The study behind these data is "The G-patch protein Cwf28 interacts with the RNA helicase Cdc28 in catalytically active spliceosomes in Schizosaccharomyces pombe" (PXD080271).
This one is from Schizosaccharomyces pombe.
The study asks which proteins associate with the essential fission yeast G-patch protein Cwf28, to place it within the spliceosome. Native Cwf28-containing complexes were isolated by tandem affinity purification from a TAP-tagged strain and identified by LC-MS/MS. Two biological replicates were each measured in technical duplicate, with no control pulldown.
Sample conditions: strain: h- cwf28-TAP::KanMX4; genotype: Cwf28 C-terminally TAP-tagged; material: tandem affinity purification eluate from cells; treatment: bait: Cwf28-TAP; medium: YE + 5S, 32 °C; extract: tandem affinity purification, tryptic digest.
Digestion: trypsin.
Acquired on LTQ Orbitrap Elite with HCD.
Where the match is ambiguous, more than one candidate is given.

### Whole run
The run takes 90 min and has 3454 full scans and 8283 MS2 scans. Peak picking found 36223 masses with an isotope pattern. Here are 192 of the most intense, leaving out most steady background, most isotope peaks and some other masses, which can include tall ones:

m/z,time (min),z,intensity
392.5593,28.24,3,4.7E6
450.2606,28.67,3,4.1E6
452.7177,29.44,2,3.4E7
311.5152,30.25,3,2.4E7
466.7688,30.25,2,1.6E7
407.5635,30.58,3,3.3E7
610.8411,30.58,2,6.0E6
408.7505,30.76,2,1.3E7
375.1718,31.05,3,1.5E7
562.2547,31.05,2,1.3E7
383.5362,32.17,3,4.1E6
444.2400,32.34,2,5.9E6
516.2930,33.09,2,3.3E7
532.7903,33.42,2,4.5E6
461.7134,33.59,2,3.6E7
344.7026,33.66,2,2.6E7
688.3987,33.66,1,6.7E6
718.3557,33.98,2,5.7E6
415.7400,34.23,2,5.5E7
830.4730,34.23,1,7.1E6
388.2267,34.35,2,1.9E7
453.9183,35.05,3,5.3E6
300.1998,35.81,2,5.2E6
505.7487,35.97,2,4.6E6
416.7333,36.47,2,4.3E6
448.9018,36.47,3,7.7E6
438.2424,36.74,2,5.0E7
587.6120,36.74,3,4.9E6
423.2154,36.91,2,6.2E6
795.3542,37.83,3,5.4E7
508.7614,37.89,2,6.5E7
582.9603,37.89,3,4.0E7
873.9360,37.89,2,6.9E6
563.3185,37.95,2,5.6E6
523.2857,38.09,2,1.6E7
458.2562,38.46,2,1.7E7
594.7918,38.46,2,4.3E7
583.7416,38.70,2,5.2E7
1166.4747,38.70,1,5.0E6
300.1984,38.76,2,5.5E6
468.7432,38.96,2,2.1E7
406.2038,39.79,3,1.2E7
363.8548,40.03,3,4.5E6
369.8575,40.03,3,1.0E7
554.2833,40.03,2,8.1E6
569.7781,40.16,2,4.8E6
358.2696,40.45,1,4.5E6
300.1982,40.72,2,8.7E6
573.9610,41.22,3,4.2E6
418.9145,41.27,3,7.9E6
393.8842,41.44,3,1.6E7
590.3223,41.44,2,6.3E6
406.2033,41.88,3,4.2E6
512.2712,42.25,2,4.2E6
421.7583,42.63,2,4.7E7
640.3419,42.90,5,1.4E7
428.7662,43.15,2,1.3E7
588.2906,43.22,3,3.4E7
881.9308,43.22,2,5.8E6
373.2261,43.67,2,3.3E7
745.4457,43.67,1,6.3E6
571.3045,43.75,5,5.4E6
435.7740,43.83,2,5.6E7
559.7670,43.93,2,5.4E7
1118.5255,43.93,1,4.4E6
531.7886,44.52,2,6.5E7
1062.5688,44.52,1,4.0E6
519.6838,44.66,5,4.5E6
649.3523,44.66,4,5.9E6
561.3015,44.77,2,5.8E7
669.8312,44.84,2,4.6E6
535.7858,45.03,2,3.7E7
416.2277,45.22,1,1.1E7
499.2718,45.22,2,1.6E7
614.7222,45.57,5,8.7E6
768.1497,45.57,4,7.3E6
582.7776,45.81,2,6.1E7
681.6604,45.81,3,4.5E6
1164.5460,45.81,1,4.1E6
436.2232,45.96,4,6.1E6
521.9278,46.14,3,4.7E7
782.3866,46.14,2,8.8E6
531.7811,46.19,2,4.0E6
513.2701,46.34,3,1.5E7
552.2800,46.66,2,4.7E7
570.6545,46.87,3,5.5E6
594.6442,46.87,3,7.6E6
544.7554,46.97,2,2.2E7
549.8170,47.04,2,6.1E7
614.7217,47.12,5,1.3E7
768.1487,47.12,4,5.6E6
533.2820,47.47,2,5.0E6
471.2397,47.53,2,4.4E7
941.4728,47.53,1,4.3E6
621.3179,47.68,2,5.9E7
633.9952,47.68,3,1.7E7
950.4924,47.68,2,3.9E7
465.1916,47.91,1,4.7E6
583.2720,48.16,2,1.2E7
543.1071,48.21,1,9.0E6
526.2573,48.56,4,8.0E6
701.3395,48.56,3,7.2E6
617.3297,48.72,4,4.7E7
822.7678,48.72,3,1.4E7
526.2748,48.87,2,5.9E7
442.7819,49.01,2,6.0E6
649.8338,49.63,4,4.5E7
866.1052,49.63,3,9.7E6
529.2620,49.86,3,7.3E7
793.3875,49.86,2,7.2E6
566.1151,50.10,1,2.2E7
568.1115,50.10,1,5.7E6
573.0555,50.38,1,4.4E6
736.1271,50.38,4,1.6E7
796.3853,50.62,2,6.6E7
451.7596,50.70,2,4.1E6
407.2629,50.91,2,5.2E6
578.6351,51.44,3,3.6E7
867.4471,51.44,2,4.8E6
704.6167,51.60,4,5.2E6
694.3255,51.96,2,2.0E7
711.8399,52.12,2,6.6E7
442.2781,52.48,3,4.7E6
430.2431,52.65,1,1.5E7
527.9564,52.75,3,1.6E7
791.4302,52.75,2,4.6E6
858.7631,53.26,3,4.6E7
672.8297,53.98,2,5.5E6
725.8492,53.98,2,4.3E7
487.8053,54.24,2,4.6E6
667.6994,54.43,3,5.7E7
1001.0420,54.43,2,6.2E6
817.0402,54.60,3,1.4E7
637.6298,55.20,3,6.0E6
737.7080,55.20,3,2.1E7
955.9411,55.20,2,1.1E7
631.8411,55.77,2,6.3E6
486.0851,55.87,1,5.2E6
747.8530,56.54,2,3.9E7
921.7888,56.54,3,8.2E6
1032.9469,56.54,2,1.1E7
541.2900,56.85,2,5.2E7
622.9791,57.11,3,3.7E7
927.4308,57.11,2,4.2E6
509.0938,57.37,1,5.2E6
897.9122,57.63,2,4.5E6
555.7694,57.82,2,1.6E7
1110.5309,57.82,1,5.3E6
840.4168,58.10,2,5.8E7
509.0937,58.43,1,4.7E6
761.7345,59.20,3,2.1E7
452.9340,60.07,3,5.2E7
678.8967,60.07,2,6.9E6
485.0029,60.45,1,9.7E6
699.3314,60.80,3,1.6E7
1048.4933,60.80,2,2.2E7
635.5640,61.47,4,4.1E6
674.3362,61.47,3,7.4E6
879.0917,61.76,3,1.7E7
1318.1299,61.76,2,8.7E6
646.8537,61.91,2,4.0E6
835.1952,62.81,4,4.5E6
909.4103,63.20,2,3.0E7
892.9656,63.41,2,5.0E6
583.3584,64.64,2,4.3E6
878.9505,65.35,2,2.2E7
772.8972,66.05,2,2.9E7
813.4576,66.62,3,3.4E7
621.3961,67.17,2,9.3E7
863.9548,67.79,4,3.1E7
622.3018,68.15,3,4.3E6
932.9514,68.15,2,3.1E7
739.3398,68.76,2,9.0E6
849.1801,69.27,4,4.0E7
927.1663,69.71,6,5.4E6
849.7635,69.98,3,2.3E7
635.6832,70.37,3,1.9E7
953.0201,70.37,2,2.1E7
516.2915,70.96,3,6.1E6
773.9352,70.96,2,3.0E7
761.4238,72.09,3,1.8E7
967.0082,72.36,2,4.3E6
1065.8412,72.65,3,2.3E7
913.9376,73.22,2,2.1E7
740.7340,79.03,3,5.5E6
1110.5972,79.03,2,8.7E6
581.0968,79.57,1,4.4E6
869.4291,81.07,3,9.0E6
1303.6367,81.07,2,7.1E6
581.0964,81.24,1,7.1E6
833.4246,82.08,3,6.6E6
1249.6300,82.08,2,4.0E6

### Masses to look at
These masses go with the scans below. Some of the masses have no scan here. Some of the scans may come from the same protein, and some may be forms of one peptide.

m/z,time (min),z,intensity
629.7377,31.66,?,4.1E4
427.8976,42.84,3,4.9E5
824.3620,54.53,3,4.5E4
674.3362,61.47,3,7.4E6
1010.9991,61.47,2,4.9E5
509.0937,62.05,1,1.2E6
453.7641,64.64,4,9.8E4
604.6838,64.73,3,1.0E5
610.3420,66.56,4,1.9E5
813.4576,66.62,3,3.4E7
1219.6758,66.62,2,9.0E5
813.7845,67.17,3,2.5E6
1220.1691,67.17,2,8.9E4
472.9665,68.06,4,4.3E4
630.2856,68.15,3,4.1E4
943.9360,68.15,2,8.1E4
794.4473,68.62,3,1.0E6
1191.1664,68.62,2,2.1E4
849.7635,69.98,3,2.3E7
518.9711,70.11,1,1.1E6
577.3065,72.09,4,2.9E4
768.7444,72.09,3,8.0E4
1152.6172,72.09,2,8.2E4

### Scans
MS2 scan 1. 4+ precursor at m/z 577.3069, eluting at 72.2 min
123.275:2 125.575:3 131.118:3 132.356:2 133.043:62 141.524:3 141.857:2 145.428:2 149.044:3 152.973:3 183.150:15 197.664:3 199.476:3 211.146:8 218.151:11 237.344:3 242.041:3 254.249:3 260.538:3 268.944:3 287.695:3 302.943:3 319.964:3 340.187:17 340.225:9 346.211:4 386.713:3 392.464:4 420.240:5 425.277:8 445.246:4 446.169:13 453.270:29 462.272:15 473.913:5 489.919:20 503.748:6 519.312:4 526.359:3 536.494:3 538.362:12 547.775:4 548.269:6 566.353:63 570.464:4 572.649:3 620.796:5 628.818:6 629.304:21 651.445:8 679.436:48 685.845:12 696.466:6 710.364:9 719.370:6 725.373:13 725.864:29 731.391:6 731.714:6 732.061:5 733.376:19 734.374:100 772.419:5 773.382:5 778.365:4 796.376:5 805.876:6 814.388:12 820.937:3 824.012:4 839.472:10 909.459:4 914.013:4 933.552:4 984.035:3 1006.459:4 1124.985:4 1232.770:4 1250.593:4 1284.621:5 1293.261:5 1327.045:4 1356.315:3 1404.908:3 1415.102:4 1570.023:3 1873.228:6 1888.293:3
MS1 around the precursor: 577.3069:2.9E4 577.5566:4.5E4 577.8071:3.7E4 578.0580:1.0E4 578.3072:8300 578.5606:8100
Candidates, best first:
1. IPEIILC(+57.02)PIYANLPSELQAK with an aluminium ion in place of three protons (+23.958 Da) (unlocalised) (confidence 90%)
Source protein: Pre-mRNA-splicing factor ATP-dependent RNA helicase-like protein cdc28 (cdc28, Q10752)
Ion assignments:
133.043  Imm-C(cam)
183.150  a2
211.146  b2
218.151  y2
340.187  b3
346.211  y3
425.277  a4
445.246  int PIYA
453.270  b4
503.748  y9-NH3++
538.362  a5
547.775  y10++
566.353  b5
620.796  y11-NH3++
629.304  y11++
651.445  a6
679.436  b6
685.845  y12++
725.373  y13-H2O++
725.864  y13-NH3++
734.374  y13++
778.365  y7-H2O
796.376  y7
805.876  y14-NH3++
814.388  y14++
839.472  b7
909.459  y8

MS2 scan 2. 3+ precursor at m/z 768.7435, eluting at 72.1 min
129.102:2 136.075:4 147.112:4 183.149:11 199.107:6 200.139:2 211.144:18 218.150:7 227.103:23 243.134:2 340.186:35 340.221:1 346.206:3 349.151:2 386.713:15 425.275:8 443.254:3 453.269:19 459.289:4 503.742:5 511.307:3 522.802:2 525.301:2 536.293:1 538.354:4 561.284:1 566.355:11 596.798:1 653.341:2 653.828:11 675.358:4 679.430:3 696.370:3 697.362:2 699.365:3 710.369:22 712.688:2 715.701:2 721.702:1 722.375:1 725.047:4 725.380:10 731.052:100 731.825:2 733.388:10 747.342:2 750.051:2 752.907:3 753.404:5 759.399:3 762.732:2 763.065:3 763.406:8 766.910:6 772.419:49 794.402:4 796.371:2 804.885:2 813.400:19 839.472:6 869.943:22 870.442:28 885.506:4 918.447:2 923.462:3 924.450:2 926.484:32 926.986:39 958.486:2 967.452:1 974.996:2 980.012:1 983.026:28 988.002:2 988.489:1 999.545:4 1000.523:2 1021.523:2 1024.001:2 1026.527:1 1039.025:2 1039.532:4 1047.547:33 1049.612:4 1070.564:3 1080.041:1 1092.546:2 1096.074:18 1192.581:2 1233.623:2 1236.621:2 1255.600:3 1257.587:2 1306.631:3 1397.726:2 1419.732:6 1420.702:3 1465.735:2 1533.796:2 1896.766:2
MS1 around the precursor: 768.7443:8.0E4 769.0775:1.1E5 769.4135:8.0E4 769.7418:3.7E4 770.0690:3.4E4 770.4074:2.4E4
Candidates, best first: unassigned

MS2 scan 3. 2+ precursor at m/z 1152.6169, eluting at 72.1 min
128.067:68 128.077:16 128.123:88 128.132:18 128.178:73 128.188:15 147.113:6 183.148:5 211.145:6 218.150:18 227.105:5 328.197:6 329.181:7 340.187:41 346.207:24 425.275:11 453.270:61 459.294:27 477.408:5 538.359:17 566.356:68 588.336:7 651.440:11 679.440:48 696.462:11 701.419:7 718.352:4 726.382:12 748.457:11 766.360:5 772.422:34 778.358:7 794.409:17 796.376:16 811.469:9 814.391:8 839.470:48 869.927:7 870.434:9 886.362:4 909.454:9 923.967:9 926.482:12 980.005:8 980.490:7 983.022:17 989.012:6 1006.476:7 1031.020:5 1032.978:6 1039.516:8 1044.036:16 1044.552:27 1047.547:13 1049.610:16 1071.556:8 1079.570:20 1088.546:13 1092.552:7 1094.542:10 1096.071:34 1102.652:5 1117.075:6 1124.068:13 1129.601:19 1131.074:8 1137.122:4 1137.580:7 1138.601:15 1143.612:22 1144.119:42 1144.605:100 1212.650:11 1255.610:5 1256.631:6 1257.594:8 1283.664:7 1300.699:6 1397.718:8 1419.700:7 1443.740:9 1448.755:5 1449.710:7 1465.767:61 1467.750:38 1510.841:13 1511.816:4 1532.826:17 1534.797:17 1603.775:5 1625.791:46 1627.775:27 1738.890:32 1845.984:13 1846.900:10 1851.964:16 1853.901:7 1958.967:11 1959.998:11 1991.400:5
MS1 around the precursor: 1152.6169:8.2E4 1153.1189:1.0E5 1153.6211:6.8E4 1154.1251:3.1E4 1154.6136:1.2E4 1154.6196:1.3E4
Against scan 1, this peptide measures about 1.98 Da lighter. The peaks in common include scan 1's b2, b3, b4, b5, b6, b7, y2 and y3. Moved by the same mass: scan 1's y7 to 794.409.
Candidates, best first:
1. IPEIILC(+57.02)PIYANLPSELQAK with a sodium ion in place of a proton (+21.982 Da); the site is not settled (confidence 90%)
Source protein: Pre-mRNA-splicing factor ATP-dependent RNA helicase-like protein cdc28 (cdc28, Q10752)
Ion assignments:
147.113  y1
183.148  a2
211.145  b2
218.150  y2
328.197  y3-H2O
329.181  y3-NH3
340.187  b3
346.207  y3
425.275  a4
453.270  b4
459.294  y4
538.359  a5
566.356  b5
651.440  a6
679.440  b6
726.382  int PEIILC(+57.02)
794.409  y7
811.469  a7
839.470  b7
869.927  y15++
870.434  y15++ 13C
926.482  y16++
983.022  y17++
1047.547  y18++
1049.610  b9
1092.552  y10
1096.071  y19++
1143.612  prec-H2O++
1144.119  prec-NH3++
1212.650  b10
1255.610  y11
1448.755  y13-NH3
1465.767  y13
1510.841  b13
1625.791  y14
1738.890  y15
1851.964  y16

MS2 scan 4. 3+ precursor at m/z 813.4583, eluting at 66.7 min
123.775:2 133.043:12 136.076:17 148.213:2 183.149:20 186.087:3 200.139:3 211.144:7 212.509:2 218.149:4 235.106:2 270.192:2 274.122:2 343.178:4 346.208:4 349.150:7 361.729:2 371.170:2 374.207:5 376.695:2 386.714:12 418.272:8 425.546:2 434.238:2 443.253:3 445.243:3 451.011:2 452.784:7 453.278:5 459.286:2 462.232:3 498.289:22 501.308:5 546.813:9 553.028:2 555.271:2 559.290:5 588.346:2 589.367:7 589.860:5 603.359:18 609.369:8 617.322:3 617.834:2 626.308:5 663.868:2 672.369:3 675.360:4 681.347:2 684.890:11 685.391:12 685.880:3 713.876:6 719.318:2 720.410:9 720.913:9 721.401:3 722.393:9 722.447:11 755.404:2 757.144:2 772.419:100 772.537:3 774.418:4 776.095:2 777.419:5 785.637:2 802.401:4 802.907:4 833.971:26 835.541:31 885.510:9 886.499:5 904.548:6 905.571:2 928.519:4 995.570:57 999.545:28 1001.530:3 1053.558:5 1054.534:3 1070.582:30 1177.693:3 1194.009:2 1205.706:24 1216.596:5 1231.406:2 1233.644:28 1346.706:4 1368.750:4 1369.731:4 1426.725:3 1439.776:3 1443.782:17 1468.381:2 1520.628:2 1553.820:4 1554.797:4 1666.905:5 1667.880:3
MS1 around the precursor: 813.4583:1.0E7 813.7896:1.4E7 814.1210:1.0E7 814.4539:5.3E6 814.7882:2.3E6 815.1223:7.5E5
Against scan 3, this peptide measures about 134.13 Da heavier. Recurring here: that scan's y2, y3 and y4.
Candidates, best first:
1. RIPEIILC(+57.02)PIYANLPSELQAK (confidence 90%)
Source protein: Pre-mRNA-splicing factor ATP-dependent RNA helicase-like protein cdc28 (cdc28, Q10752)
Ion assignments:
133.043  Imm-C(cam)
136.076  Imm-Y
183.149  int IP-CO
186.087  int AN
200.139  y2-H2O
211.144  int IP
218.149  y2
235.106  int YA
270.192  b2
274.122  int LC(+57.02)
346.208  y3
349.150  int YAN
361.729  b6++
374.207  int PIY
386.714  y7++
418.272  b7++
443.253  y8++
445.243  int PIYA
459.286  y4
462.232  int IYAN
498.289  b8++
546.813  b9++
559.290  int PIYAN
603.359  b10++
609.369  b5
617.322  y11++
672.369  int PIYANL
675.360  y6
684.890  b11++
685.391  b11++ 13C
713.876  y13-NH3++
720.410  b12++
720.913  b12++ 13C
722.393  y13++
722.447  b6
755.404  y7-NH3
772.419  y7
777.419  b13++
802.401  y14++
802.907  y14++ 13C
833.971  b14++
835.541  b7
885.510  y8
995.570  b8
999.545  y9
1053.558  y10-NH3
1070.582  y10
1205.706  b10
1233.644  y11
1346.706  y12
1368.750  b11
1443.782  y13
1666.905  b14

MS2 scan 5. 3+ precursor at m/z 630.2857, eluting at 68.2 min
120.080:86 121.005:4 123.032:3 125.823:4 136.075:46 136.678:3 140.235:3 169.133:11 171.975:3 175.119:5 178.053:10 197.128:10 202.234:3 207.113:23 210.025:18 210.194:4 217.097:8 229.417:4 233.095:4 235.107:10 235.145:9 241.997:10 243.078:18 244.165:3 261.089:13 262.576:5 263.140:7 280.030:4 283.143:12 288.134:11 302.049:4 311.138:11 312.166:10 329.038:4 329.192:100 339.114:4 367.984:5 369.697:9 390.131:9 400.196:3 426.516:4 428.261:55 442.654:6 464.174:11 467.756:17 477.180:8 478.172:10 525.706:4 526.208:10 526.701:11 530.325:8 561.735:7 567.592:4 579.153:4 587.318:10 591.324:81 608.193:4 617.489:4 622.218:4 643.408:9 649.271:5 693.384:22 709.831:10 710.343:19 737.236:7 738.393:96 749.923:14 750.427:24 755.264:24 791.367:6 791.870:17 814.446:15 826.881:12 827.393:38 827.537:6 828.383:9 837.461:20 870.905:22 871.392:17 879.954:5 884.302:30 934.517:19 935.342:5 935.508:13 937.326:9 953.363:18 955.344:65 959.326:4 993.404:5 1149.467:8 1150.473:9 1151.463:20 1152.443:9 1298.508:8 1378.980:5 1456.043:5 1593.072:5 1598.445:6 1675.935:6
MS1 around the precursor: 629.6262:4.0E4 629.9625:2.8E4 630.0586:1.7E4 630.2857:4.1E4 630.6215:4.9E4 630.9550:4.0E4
Candidates, best first:
1. FSAYFDEAPVFYVPGR and an aluminium ion in place of three protons (+23.958 Da), position not fixed by the fragments (confidence 90%)
Source protein: Pre-mRNA-splicing factor ATP-dependent RNA helicase-like protein cdc28 (cdc28, Q10752)
Ion assignments:
120.080  Imm-F
136.075  Imm-Y
169.133  int PV-CO
175.119  y1
197.128  int PV
207.113  a2
217.097  b2-H2O
235.107  b2
235.145  int YV-CO
263.140  int YV
283.143  int YF-CO
288.134  b3-H2O
311.138  int YF
312.166  y3-NH3
329.192  y3
369.697  y6++
428.261  y4
467.756  y8++
591.324  y5
738.393  y6
755.264  b6
837.461  y7
871.392  y15++
884.302  b7
934.517  y8
937.326  b8-H2O
955.344  b8
1151.463  b10

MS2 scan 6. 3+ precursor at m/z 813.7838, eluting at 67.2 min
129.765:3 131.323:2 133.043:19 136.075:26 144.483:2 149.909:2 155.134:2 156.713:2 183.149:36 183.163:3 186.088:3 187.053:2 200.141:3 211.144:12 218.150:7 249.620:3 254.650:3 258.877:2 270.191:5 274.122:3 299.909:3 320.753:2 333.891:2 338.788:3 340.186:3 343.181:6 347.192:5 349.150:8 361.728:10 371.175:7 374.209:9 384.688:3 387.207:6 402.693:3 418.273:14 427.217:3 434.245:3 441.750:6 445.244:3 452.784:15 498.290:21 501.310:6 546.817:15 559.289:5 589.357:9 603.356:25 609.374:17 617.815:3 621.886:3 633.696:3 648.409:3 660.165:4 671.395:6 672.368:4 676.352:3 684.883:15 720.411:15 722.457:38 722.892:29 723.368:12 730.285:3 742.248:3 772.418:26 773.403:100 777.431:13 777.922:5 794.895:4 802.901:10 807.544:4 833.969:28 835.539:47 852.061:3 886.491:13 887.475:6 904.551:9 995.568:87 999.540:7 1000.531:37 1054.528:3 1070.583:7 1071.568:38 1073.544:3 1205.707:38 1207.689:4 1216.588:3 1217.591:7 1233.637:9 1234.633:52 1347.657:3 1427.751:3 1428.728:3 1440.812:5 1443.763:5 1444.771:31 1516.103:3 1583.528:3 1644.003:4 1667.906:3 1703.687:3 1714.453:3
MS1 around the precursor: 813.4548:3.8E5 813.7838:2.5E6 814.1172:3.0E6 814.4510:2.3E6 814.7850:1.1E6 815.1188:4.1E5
Against scan 4, the neutral mass is about 0.98 Da heavier. Shared peaks include scan 4's b9++, b10, b10++, b11++, b12++, b13++, b14++ and y2. Moved by the same mass, divided by the ion's charge: scan 4's y3 to 347.192, y6 to 676.352, y7 to 773.403, y7++ to 387.207, y8 to 886.491.
Candidates, best first:
1. RIPEIILC(+57.02)PIYANLPSELQ(+0.98)AK (confidence 99%)
Source protein: Pre-mRNA-splicing factor ATP-dependent RNA helicase-like protein cdc28 (cdc28, Q10752)
Ion assignments:
133.043  Imm-C(cam)
136.075  Imm-Y
183.149  int IP-CO
186.088  int AN
200.141  y2-H2O
211.144  int IP
218.150  y2
270.191  b2
274.122  int LC(+57.02)
340.186  int IPE
347.192  y3
349.150  int YAN
361.728  b6++
371.175  int LC(+57.02)P
374.209  int PIY
387.207  y7++
418.273  b7++
427.217  int LPSE
445.244  int PIYA
498.290  b8++
546.817  b9++
559.289  int PIYAN
603.356  b10++
609.374  b5
617.815  y11++
672.368  int PIYANL
676.352  y6
684.883  b11++
720.411  b12++
722.457  b6
722.892  y13++
773.403  y7
777.431  b13++
802.901  y14++
807.544  a7
833.969  b14++
835.539  b7
886.491  y8
995.568  b8
1000.531  y9
1054.528  y10-NH3
1071.568  y10
1205.707  b10
1217.591  y11-NH3
1234.633  y11
1427.751  y13-NH3
1444.771  y13

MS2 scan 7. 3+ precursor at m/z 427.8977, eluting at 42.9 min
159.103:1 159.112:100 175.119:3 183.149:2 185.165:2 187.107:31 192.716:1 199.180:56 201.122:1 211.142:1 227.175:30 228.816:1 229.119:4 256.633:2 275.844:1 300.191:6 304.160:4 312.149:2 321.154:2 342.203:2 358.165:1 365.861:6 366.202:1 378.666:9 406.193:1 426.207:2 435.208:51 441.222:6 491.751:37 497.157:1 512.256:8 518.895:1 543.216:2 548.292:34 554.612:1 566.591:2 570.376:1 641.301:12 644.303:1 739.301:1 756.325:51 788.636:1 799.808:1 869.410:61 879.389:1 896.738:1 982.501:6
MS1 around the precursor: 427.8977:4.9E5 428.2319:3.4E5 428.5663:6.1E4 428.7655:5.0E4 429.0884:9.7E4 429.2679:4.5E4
Candidates, best first:
1. SVIIIDEAHER (confidence 99%)
Source protein: Pre-mRNA-splicing factor ATP-dependent RNA helicase-like protein cdc28 (cdc28, Q10752) (or a close relative)
Ion assignments:
159.112  a2
175.119  y1
187.107  b2
199.180  int II-CO
201.122  int ID-CO
227.175  int II
229.119  int ID
256.633  y4++
300.191  b3
304.160  y2
312.149  y5-H2O++
321.154  y5++
342.203  int IID
365.861  y9+++
378.666  y6++
426.207  y7-H2O++
435.208  y7++
441.222  y3
491.751  y8++
512.256  y4
548.292  y9++
641.301  y5
739.301  y6-NH3
756.325  y6
869.410  y7
982.501  y8

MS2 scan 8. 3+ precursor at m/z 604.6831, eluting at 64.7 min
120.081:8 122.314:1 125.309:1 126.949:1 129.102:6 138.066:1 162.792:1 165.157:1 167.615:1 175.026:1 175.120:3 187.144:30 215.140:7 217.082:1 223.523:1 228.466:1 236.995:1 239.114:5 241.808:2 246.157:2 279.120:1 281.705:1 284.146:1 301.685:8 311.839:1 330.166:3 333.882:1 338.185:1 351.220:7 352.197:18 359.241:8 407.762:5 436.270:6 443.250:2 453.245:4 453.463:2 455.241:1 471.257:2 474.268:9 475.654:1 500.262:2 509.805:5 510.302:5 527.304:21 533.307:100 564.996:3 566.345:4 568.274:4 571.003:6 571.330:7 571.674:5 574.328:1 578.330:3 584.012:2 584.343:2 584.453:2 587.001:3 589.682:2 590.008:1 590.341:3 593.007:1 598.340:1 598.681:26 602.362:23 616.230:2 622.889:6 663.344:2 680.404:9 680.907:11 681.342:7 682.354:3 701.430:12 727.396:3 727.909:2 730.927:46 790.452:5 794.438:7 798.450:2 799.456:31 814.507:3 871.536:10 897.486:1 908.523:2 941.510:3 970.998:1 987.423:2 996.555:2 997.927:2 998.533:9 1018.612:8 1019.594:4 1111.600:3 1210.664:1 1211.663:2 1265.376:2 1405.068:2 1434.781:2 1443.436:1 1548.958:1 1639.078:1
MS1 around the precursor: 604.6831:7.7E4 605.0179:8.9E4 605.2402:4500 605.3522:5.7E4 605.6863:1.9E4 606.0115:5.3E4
Candidates, best first:
1. TLHTDILFGLVKDIAR (confidence 99%)
Source protein: Pre-mRNA-splicing factor ATP-dependent RNA helicase-like protein cdc28 (cdc28, Q10752)
Ion assignments:
120.081  Imm-F
175.120  y1
187.144  a2
215.140  b2
217.082  int TD
239.114  int HT
246.157  y2
301.685  y5++
330.166  int TDI
351.220  y6++
352.197  b3
359.241  y3
407.762  y7++
436.270  y8++
443.250  int TDIL
453.245  b4
471.257  b8++
474.268  y4
509.805  y9++
510.302  y9++ 13C
533.307  y14+++
566.345  y10++
568.274  b5
571.003  y15+++
584.343  y5-H2O
598.681  prec-H2O+++
602.362  y5
622.889  y11++
663.344  b6-H2O
680.404  y12++
680.907  y12++ 13C
701.430  y6
727.396  b13++
730.927  y13++
790.452  y14-H2O++
794.438  b7
799.456  y14++
814.507  y7
871.536  y8
941.510  b8
998.533  b9
1018.612  y9
1111.600  b10
1210.664  b11

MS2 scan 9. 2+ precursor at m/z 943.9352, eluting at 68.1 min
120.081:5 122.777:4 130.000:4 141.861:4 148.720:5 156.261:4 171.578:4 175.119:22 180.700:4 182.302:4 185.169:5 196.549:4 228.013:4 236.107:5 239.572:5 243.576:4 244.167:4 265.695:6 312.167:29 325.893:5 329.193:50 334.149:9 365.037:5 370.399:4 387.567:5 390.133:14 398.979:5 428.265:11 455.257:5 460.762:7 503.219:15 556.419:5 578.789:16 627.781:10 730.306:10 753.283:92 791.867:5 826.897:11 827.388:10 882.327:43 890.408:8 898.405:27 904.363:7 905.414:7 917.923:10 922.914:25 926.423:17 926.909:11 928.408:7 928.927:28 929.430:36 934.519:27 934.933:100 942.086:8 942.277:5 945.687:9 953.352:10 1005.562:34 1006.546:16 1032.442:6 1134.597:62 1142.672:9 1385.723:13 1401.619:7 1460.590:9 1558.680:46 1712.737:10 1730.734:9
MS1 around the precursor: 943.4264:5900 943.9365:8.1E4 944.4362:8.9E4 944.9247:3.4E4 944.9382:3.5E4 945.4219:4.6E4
Candidates, best first:
1. FSAYFDEAPVFYVPGR and a sodium ion in place of a proton (+21.982 Da), position not fixed by the fragments (confidence 35%)
Source protein: Pre-mRNA-splicing factor ATP-dependent RNA helicase-like protein cdc28 (cdc28, Q10752), if the peptide is right
Ion assignments:
120.081  Imm-F
175.119  y1
312.167  y3-NH3
329.193  y3
428.265  y4
627.781  y11-NH3++
753.283  b6
826.897  y14++
882.327  b7
934.519  y8
934.933  prec-H2O++
953.352  b8
1005.562  y9
1134.597  y10
1401.619  y12-NH3
1558.680  b13
1712.737  b15

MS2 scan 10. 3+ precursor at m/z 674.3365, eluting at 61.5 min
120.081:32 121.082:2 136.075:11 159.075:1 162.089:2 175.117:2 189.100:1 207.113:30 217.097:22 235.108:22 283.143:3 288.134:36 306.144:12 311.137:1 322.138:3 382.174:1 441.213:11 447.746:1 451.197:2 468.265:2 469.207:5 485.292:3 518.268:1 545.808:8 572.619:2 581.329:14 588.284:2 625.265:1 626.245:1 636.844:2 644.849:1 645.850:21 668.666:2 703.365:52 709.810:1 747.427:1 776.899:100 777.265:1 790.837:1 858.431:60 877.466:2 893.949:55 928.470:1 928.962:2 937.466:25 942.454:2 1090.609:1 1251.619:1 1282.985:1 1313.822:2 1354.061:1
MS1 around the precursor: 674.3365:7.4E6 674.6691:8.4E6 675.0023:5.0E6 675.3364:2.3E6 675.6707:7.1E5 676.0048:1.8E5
Compared with scan 5, the neutral mass is about 132.15 Da heavier. Shared peaks include that scan's b2 and y1. Shifted by that mass, divided by the ion's charge: that scan's y15++ to 937.466 (y16++ here).
Candidates, best first:
1. FSAYFDEAPVFYVPGRR (confidence 99%)
Source protein: Pre-mRNA-splicing factor ATP-dependent RNA helicase-like protein cdc28 (cdc28, Q10752)
Ion assignments:
120.081  Imm-F
121.082  Imm-F 13C
136.075  Imm-Y
159.075  int SA
175.117  y1
207.113  a2
217.097  b2-H2O
235.108  b2
283.143  int YF-CO
288.134  b3-H2O
306.144  b3
311.137  int YF
322.138  int SAY
382.174  int AYF
441.213  a4
447.746  y7++
451.197  b4-H2O
468.265  y4-NH3
469.207  b4
485.292  y4
545.808  y9++
572.619  y14+++
581.329  y10++
636.844  y11-H2O++
645.850  y11++
668.666  prec-NH3+++
703.365  y12++
747.427  y6
776.899  y13++
858.431  y14++
877.466  y7-NH3
893.949  y15++
937.466  y16++
1090.609  y9

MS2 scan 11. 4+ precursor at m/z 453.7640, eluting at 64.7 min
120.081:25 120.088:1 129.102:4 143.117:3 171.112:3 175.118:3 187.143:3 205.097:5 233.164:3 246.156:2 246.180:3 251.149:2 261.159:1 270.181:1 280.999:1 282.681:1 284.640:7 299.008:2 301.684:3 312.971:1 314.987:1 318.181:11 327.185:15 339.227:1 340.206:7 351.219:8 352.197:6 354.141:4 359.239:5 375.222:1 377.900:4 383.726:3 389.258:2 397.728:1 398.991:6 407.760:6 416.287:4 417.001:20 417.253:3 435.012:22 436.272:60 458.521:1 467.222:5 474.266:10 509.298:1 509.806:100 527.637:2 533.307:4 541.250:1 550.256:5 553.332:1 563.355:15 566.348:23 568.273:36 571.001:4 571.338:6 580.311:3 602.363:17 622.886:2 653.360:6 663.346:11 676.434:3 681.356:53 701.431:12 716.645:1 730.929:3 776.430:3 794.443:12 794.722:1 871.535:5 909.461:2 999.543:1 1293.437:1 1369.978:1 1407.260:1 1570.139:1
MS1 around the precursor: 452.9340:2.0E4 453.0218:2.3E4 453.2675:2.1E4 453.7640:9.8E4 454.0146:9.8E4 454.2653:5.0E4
The same neutral mass as scan 8, in a different charge state and at about the same time. Recurring here: that scan's y8, y8++, y9++, y10++, y11++, y13++, y14+++ and y15+++.
Candidates, best first:
1. TLHTDILFGLVKDIAR (confidence 99%)
Source protein: Pre-mRNA-splicing factor ATP-dependent RNA helicase-like protein cdc28 (cdc28, Q10752)
Ion assignments:
120.081  Imm-F
143.117  int GL-CO
171.112  int GL
175.118  y1
187.143  a2
205.097  int FG
233.164  int LF-CO
246.156  y2
251.149  int LH
261.159  int LF
270.181  int GLV
284.640  b5++
301.684  y5++
318.181  int LFG
340.206  y9+++
351.219  y6++
352.197  b3
354.141  int HTD
359.239  y3
377.900  y10+++
397.728  b7++
407.760  y7++
417.253  int FGLV
436.272  y8++
467.222  int LHTD
474.266  y4
509.806  y9++
533.307  y14+++
550.256  b5-H2O
566.348  y10++
568.273  b5
571.001  y15+++
571.338  y15+++ 13C
602.363  y5
622.886  y11++
653.360  a6
663.346  b6-H2O
681.356  b6
701.431  y6
730.929  y13++
776.430  b7-H2O
794.443  b7
871.535  y8

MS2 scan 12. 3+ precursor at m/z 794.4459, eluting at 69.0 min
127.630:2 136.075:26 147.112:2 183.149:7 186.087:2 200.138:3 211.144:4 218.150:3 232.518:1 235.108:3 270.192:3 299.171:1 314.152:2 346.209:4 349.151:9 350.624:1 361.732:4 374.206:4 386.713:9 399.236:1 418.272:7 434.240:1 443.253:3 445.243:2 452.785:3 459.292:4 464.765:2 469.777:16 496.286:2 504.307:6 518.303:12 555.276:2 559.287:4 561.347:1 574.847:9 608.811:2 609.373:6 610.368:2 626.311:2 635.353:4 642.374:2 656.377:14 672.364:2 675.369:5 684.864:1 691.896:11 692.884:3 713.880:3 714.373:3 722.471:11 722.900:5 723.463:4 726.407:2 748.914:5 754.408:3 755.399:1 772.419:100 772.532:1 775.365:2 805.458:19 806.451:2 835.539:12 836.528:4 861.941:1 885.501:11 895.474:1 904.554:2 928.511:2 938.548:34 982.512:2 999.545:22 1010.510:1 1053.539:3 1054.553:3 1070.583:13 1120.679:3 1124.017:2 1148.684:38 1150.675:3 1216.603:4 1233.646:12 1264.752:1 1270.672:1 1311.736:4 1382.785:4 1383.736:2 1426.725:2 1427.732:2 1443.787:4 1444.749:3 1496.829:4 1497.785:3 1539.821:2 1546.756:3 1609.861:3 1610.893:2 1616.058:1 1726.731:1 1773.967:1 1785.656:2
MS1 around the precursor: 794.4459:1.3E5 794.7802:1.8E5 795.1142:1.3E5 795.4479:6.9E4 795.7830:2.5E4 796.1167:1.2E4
Compared with scan 4, this peptide measures about 57.04 Da lighter. Recurring here: that scan's y7, y7++, y8, y8++, y9, y10, y11 and y13. Moved by the same mass, divided by the ion's charge: scan 4's b8 to 938.548, b8++ to 469.777, b9++ to 518.303, b10 to 1148.684, b10++ to 574.847.
Candidates, best first:
1. RIPEIILCPIYANLPSELQAK (confidence 99%)
Source protein: Pre-mRNA-splicing factor ATP-dependent RNA helicase-like protein cdc28 (cdc28, Q10752)
Ion assignments:
136.075  Imm-Y
147.112  y1
183.149  int IP-CO
186.087  int AN
200.138  y2-H2O
211.144  int IP
218.150  y2
235.108  int YA
270.192  b2
299.171  int ANL
314.152  int LCP
346.209  y3
349.151  int YAN
361.732  b6++
374.206  int PIY
386.713  y7++
418.272  b7++
443.253  y8++
445.243  int PIYA
459.292  y4
469.777  b8++
496.286  b4
518.303  b9++
555.276  int PSELQ
559.287  int PIYAN
574.847  b10++
608.811  y11-NH3++
609.373  b5
626.311  int PSELQA
656.377  b11++
672.364  y18+++
675.369  y6
691.896  b12++
713.880  y13-NH3++
748.914  b13++
754.408  y7-H2O
755.399  y7-NH3
772.419  y7
805.458  b14++
835.539  b7
885.501  y8
938.548  b8
982.512  y9-NH3
999.545  y9
1070.583  y10
1148.684  b10
1233.646  y11
1311.736  b11
1382.785  b12
1443.787  y13
1496.829  b13

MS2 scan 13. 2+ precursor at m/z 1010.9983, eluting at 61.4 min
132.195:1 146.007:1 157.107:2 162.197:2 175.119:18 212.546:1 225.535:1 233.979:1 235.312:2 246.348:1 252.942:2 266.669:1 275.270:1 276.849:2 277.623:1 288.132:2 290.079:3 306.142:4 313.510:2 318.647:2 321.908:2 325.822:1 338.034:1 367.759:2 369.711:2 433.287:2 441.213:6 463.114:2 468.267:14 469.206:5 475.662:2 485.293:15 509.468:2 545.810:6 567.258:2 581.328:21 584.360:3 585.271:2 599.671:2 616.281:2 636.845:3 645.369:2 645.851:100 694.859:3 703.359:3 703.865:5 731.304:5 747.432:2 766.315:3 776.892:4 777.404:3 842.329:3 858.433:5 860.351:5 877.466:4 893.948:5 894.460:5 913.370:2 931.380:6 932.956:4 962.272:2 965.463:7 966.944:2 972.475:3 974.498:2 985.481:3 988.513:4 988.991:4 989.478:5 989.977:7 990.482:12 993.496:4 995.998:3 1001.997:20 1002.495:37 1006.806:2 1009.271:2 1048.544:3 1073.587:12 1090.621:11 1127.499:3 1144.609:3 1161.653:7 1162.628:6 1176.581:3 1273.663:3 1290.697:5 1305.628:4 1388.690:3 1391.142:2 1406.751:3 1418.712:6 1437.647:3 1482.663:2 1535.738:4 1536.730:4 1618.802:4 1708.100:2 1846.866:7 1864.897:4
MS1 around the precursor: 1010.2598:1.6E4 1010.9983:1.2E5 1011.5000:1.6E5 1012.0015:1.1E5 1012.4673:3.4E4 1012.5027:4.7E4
The same neutral mass as scan 10, in a different charge state and at about the same time. Shared peaks include that scan's y9, y9++, y10++, y11++, y12++, y13++, y14++ and y15++.
Candidates, best first:
1. FSAYFDEAPVFYVPGRR (confidence 99%)
Source protein: Pre-mRNA-splicing factor ATP-dependent RNA helicase-like protein cdc28 (cdc28, Q10752)
Ion assignments:
157.107  y1-H2O
175.119  y1
288.132  b3-H2O
306.142  b3
441.213  a4
468.267  y4-NH3
469.206  b4
485.293  y4
545.810  y9++
581.328  y10++
584.360  y5
616.281  b5
636.845  y11-H2O++
645.851  y11++
694.859  y12-NH3++
703.359  y12++
703.865  y12++ 13C
731.304  b6
747.432  y6
776.892  y13++
842.329  b7-H2O
858.433  y14++
860.351  b7
877.466  y7-NH3
893.948  y15++
913.370  b8-H2O
931.380  b8
1001.997  prec-H2O++
1002.495  prec-NH3++
1073.587  y9-NH3
1090.621  y9
1127.499  b10
1144.609  y10-NH3
1161.653  y10
1273.663  y11-NH3
1290.697  y11
1388.690  y12-NH3
1437.647  b12
1535.738  y13-NH3
1536.730  b13
1846.866  b16

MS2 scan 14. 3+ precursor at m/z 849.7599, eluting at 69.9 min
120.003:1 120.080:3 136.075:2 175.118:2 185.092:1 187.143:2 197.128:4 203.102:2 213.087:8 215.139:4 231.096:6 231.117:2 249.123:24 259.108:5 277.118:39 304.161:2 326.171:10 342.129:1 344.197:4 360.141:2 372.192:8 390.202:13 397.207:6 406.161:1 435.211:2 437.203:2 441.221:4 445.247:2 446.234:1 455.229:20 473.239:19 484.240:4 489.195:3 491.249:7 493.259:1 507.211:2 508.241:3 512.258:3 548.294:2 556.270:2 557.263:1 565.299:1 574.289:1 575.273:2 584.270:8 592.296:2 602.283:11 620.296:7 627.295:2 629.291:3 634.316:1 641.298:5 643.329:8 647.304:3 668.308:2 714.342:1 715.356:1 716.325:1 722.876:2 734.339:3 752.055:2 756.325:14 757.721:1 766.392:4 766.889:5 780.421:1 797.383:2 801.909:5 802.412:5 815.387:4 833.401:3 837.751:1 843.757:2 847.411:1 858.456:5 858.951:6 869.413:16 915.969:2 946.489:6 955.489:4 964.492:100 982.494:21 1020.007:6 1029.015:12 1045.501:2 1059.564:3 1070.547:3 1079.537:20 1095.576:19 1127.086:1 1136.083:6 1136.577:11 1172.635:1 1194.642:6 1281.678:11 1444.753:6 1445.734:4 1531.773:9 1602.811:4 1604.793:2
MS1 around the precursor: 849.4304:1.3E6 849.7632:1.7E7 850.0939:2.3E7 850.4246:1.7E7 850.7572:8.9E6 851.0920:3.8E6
Compared with scan 7, the neutral mass is about 1265.59 Da heavier. Recurring here: scan 7's y3, y4, y5, y6, y7, y7++, y8 and y9++.
Candidates, best first:
1. EFLTEPDLASYSVIIIDEAHER (confidence 99%)
Source protein: Pre-mRNA-splicing factor ATP-dependent RNA helicase-like protein cdc28 (cdc28, Q10752)
Ion assignments:
120.080  Imm-F
136.075  Imm-Y
175.118  y1
185.092  int PD-CO
187.143  int LT-CO
197.128  int LT-H2O
203.102  int TE-CO
213.087  int PD
215.139  int LT
231.096  int TE
249.123  a2
259.108  b2-H2O
277.118  b2
304.161  y2
326.171  int PDL
342.129  int EPD
372.192  b3-H2O
390.202  b3
397.207  int PDLA
435.211  y7++
437.203  int SYSV
441.221  y3
473.239  b4-H2O
484.240  int PDLAS
491.249  b4
512.258  y4
548.294  y9++
592.296  a5
602.283  b5-H2O
620.296  b5
641.298  y5
647.304  int PDLASY
722.876  y12++
756.325  y6
757.721  y20+++
766.392  y13++
766.889  y13++ 13C
801.909  y14++
802.412  y14++ 13C
843.757  prec-H2O+++
858.456  y15++
858.951  y15++ 13C
869.413  y7
915.969  y16++
955.489  y17-H2O++
964.492  y17++
982.494  y8
1020.007  y18-H2O++
1029.015  y18++
1079.537  y19++
1095.576  y9
1127.086  y20-H2O++
1136.083  y20++
1136.577  y20++ 13C
1194.642  y10
1281.678  y11
1444.753  y12
1531.773  y13
1602.811  y14

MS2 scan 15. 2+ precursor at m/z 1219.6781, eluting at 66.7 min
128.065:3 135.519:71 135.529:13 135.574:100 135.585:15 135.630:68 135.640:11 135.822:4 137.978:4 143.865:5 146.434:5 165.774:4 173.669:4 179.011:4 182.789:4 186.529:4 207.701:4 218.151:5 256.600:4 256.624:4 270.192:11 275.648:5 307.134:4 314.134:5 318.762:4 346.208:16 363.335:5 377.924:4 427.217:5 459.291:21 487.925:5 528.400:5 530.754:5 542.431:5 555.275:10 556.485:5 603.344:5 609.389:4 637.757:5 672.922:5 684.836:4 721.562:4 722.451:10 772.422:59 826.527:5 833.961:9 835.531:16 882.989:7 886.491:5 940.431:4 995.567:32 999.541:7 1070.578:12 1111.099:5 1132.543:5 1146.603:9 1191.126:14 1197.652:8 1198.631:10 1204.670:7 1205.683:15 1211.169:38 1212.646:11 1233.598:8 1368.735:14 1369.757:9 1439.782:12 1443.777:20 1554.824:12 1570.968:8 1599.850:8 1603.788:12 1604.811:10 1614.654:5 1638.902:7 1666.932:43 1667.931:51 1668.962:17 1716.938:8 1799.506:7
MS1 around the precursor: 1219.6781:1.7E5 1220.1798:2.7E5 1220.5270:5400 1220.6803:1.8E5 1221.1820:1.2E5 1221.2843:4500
The same neutral mass as scan 4, in a different charge state and at about the same time. Shared peaks include scan 4's b14++, y2, y3, y4, y7, y9, y10 and y13.
Candidates, best first:
1. RIPEIILC(+57.02)PIYANLPSELQAK (confidence 99%)
Source protein: Pre-mRNA-splicing factor ATP-dependent RNA helicase-like protein cdc28 (cdc28, Q10752)
Ion assignments:
218.151  y2
270.192  b2
314.134  int PSE
346.208  y3
427.217  int LPSE
459.291  y4
555.275  int PSELQ
603.344  b10++
722.451  b6
772.422  y7
833.961  b14++
835.531  b7
995.567  b8
999.541  y9
1070.578  y10
1111.099  b19++
1146.603  b20++
1205.683  b10
1211.169  prec-NH3++
1439.782  b12
1443.777  y13
1603.788  y14
1666.932  b14
1667.931  b14 13C

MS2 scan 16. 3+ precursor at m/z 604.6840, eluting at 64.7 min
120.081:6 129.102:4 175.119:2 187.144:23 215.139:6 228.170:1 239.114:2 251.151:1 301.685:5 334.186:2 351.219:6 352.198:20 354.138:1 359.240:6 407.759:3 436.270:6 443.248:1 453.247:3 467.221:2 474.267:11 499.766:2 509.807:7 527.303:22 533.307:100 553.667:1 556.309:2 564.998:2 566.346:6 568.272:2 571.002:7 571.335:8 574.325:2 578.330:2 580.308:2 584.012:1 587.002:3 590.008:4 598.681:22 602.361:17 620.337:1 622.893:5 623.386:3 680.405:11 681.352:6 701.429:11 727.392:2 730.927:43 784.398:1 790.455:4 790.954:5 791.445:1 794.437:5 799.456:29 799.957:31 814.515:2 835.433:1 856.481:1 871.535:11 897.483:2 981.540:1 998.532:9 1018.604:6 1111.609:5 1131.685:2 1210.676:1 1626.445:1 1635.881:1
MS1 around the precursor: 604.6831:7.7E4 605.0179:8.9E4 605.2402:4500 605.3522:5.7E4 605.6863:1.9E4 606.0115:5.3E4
Same precursor as scan 8 and at about the same time. Shared peaks include that scan's y9++, y10++, y11++, y12++, y13++, y14++, y14+++ and y15+++.
Candidates, best first:
1. TLHTDILFGLVKDIAR (confidence 99%)
Source protein: Pre-mRNA-splicing factor ATP-dependent RNA helicase-like protein cdc28 (cdc28, Q10752)
Ion assignments:
120.081  Imm-F
175.119  y1
187.144  a2
215.139  b2
228.170  int VK
239.114  int HT
251.151  int LH
301.685  y5++
334.186  b3-H2O
351.219  y6++
352.198  b3
354.138  int HTD
359.240  y3
407.759  y7++
436.270  y8++
443.248  int TDIL
453.247  b4
467.221  int LHTD
474.267  y4
499.766  b9++
509.807  y9++
533.307  y14+++
556.309  b10++
566.346  y10++
568.272  b5
571.002  y15+++
571.335  y15+++ 13C
598.681  prec-H2O+++
602.361  y5
622.893  y11++
680.405  y12++
681.352  b6
701.429  y6
730.927  y13++
790.455  y14-H2O++
790.954  y14-H2O++ 13C
794.437  b7
799.456  y14++
799.957  y14++ 13C
814.515  y7
871.535  y8
998.532  b9
1018.604  y9
1111.609  b10
1131.685  y10
1210.676  b11

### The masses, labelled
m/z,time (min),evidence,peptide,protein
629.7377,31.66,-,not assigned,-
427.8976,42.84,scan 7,SVIIIDEAHER,cdc28 (or a close relative)
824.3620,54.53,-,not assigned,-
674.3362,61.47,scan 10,FSAYFDEAPVFYVPGRR,cdc28
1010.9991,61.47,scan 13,FSAYFDEAPVFYVPGRR,cdc28
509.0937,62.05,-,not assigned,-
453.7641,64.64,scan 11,TLHTDILFGLVKDIAR,cdc28
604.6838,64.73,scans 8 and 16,TLHTDILFGLVKDIAR,cdc28
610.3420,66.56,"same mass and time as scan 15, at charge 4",RIPEIILC(+57.02)PIYANLPSELQAK,cdc28
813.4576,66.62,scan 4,RIPEIILC(+57.02)PIYANLPSELQAK,cdc28
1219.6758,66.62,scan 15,RIPEIILC(+57.02)PIYANLPSELQAK,cdc28
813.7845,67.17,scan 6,RIPEIILC(+57.02)PIYANLPSELQ(+0.98)AK,cdc28
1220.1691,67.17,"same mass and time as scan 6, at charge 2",RIPEIILC(+57.02)PIYANLPSELQ(+0.98)AK,cdc28
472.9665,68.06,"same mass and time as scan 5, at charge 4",FSAYFDEAPVFYVPGR with an aluminium ion in place of three protons (+23.958 Da) (unlocalised),cdc28
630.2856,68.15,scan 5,FSAYFDEAPVFYVPGR with an aluminium ion in place of three protons (+23.958 Da) (unlocalised),cdc28
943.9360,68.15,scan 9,FSAYFDEAPVFYVPGR + a sodium ion in place of a proton (+21.982 Da) (site open) (only a guess),"cdc28, if the peptide is right"
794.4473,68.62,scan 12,RIPEIILCPIYANLPSELQAK,cdc28
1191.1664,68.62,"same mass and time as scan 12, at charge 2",RIPEIILCPIYANLPSELQAK,cdc28
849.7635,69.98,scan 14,EFLTEPDLASYSVIIIDEAHER,cdc28
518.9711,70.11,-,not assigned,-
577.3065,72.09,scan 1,"IPEIILC(+57.02)PIYANLPSELQAK and an aluminium ion in place of three protons (+23.958 Da), position not fixed by the fragments",cdc28
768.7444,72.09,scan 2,not assigned,-
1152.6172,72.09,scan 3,"IPEIILC(+57.02)PIYANLPSELQAK plus a sodium ion in place of a proton (+21.982 Da), site not determined",cdc28

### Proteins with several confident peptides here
- Scans 1, 3, 4, 5, 6, 7, 8, 10, 11, 12, 13, 14, 15 and 16: 7 peptides of Pre-mRNA-splicing factor ATP-dependent RNA helicase-like protein cdc28 (cdc28, Q10752). These scans cover residues 523-560, 579-595 and 657-677 of its 1055 residues. 1 of the peptides could also come from a close relative. Scan 9 may belong here too.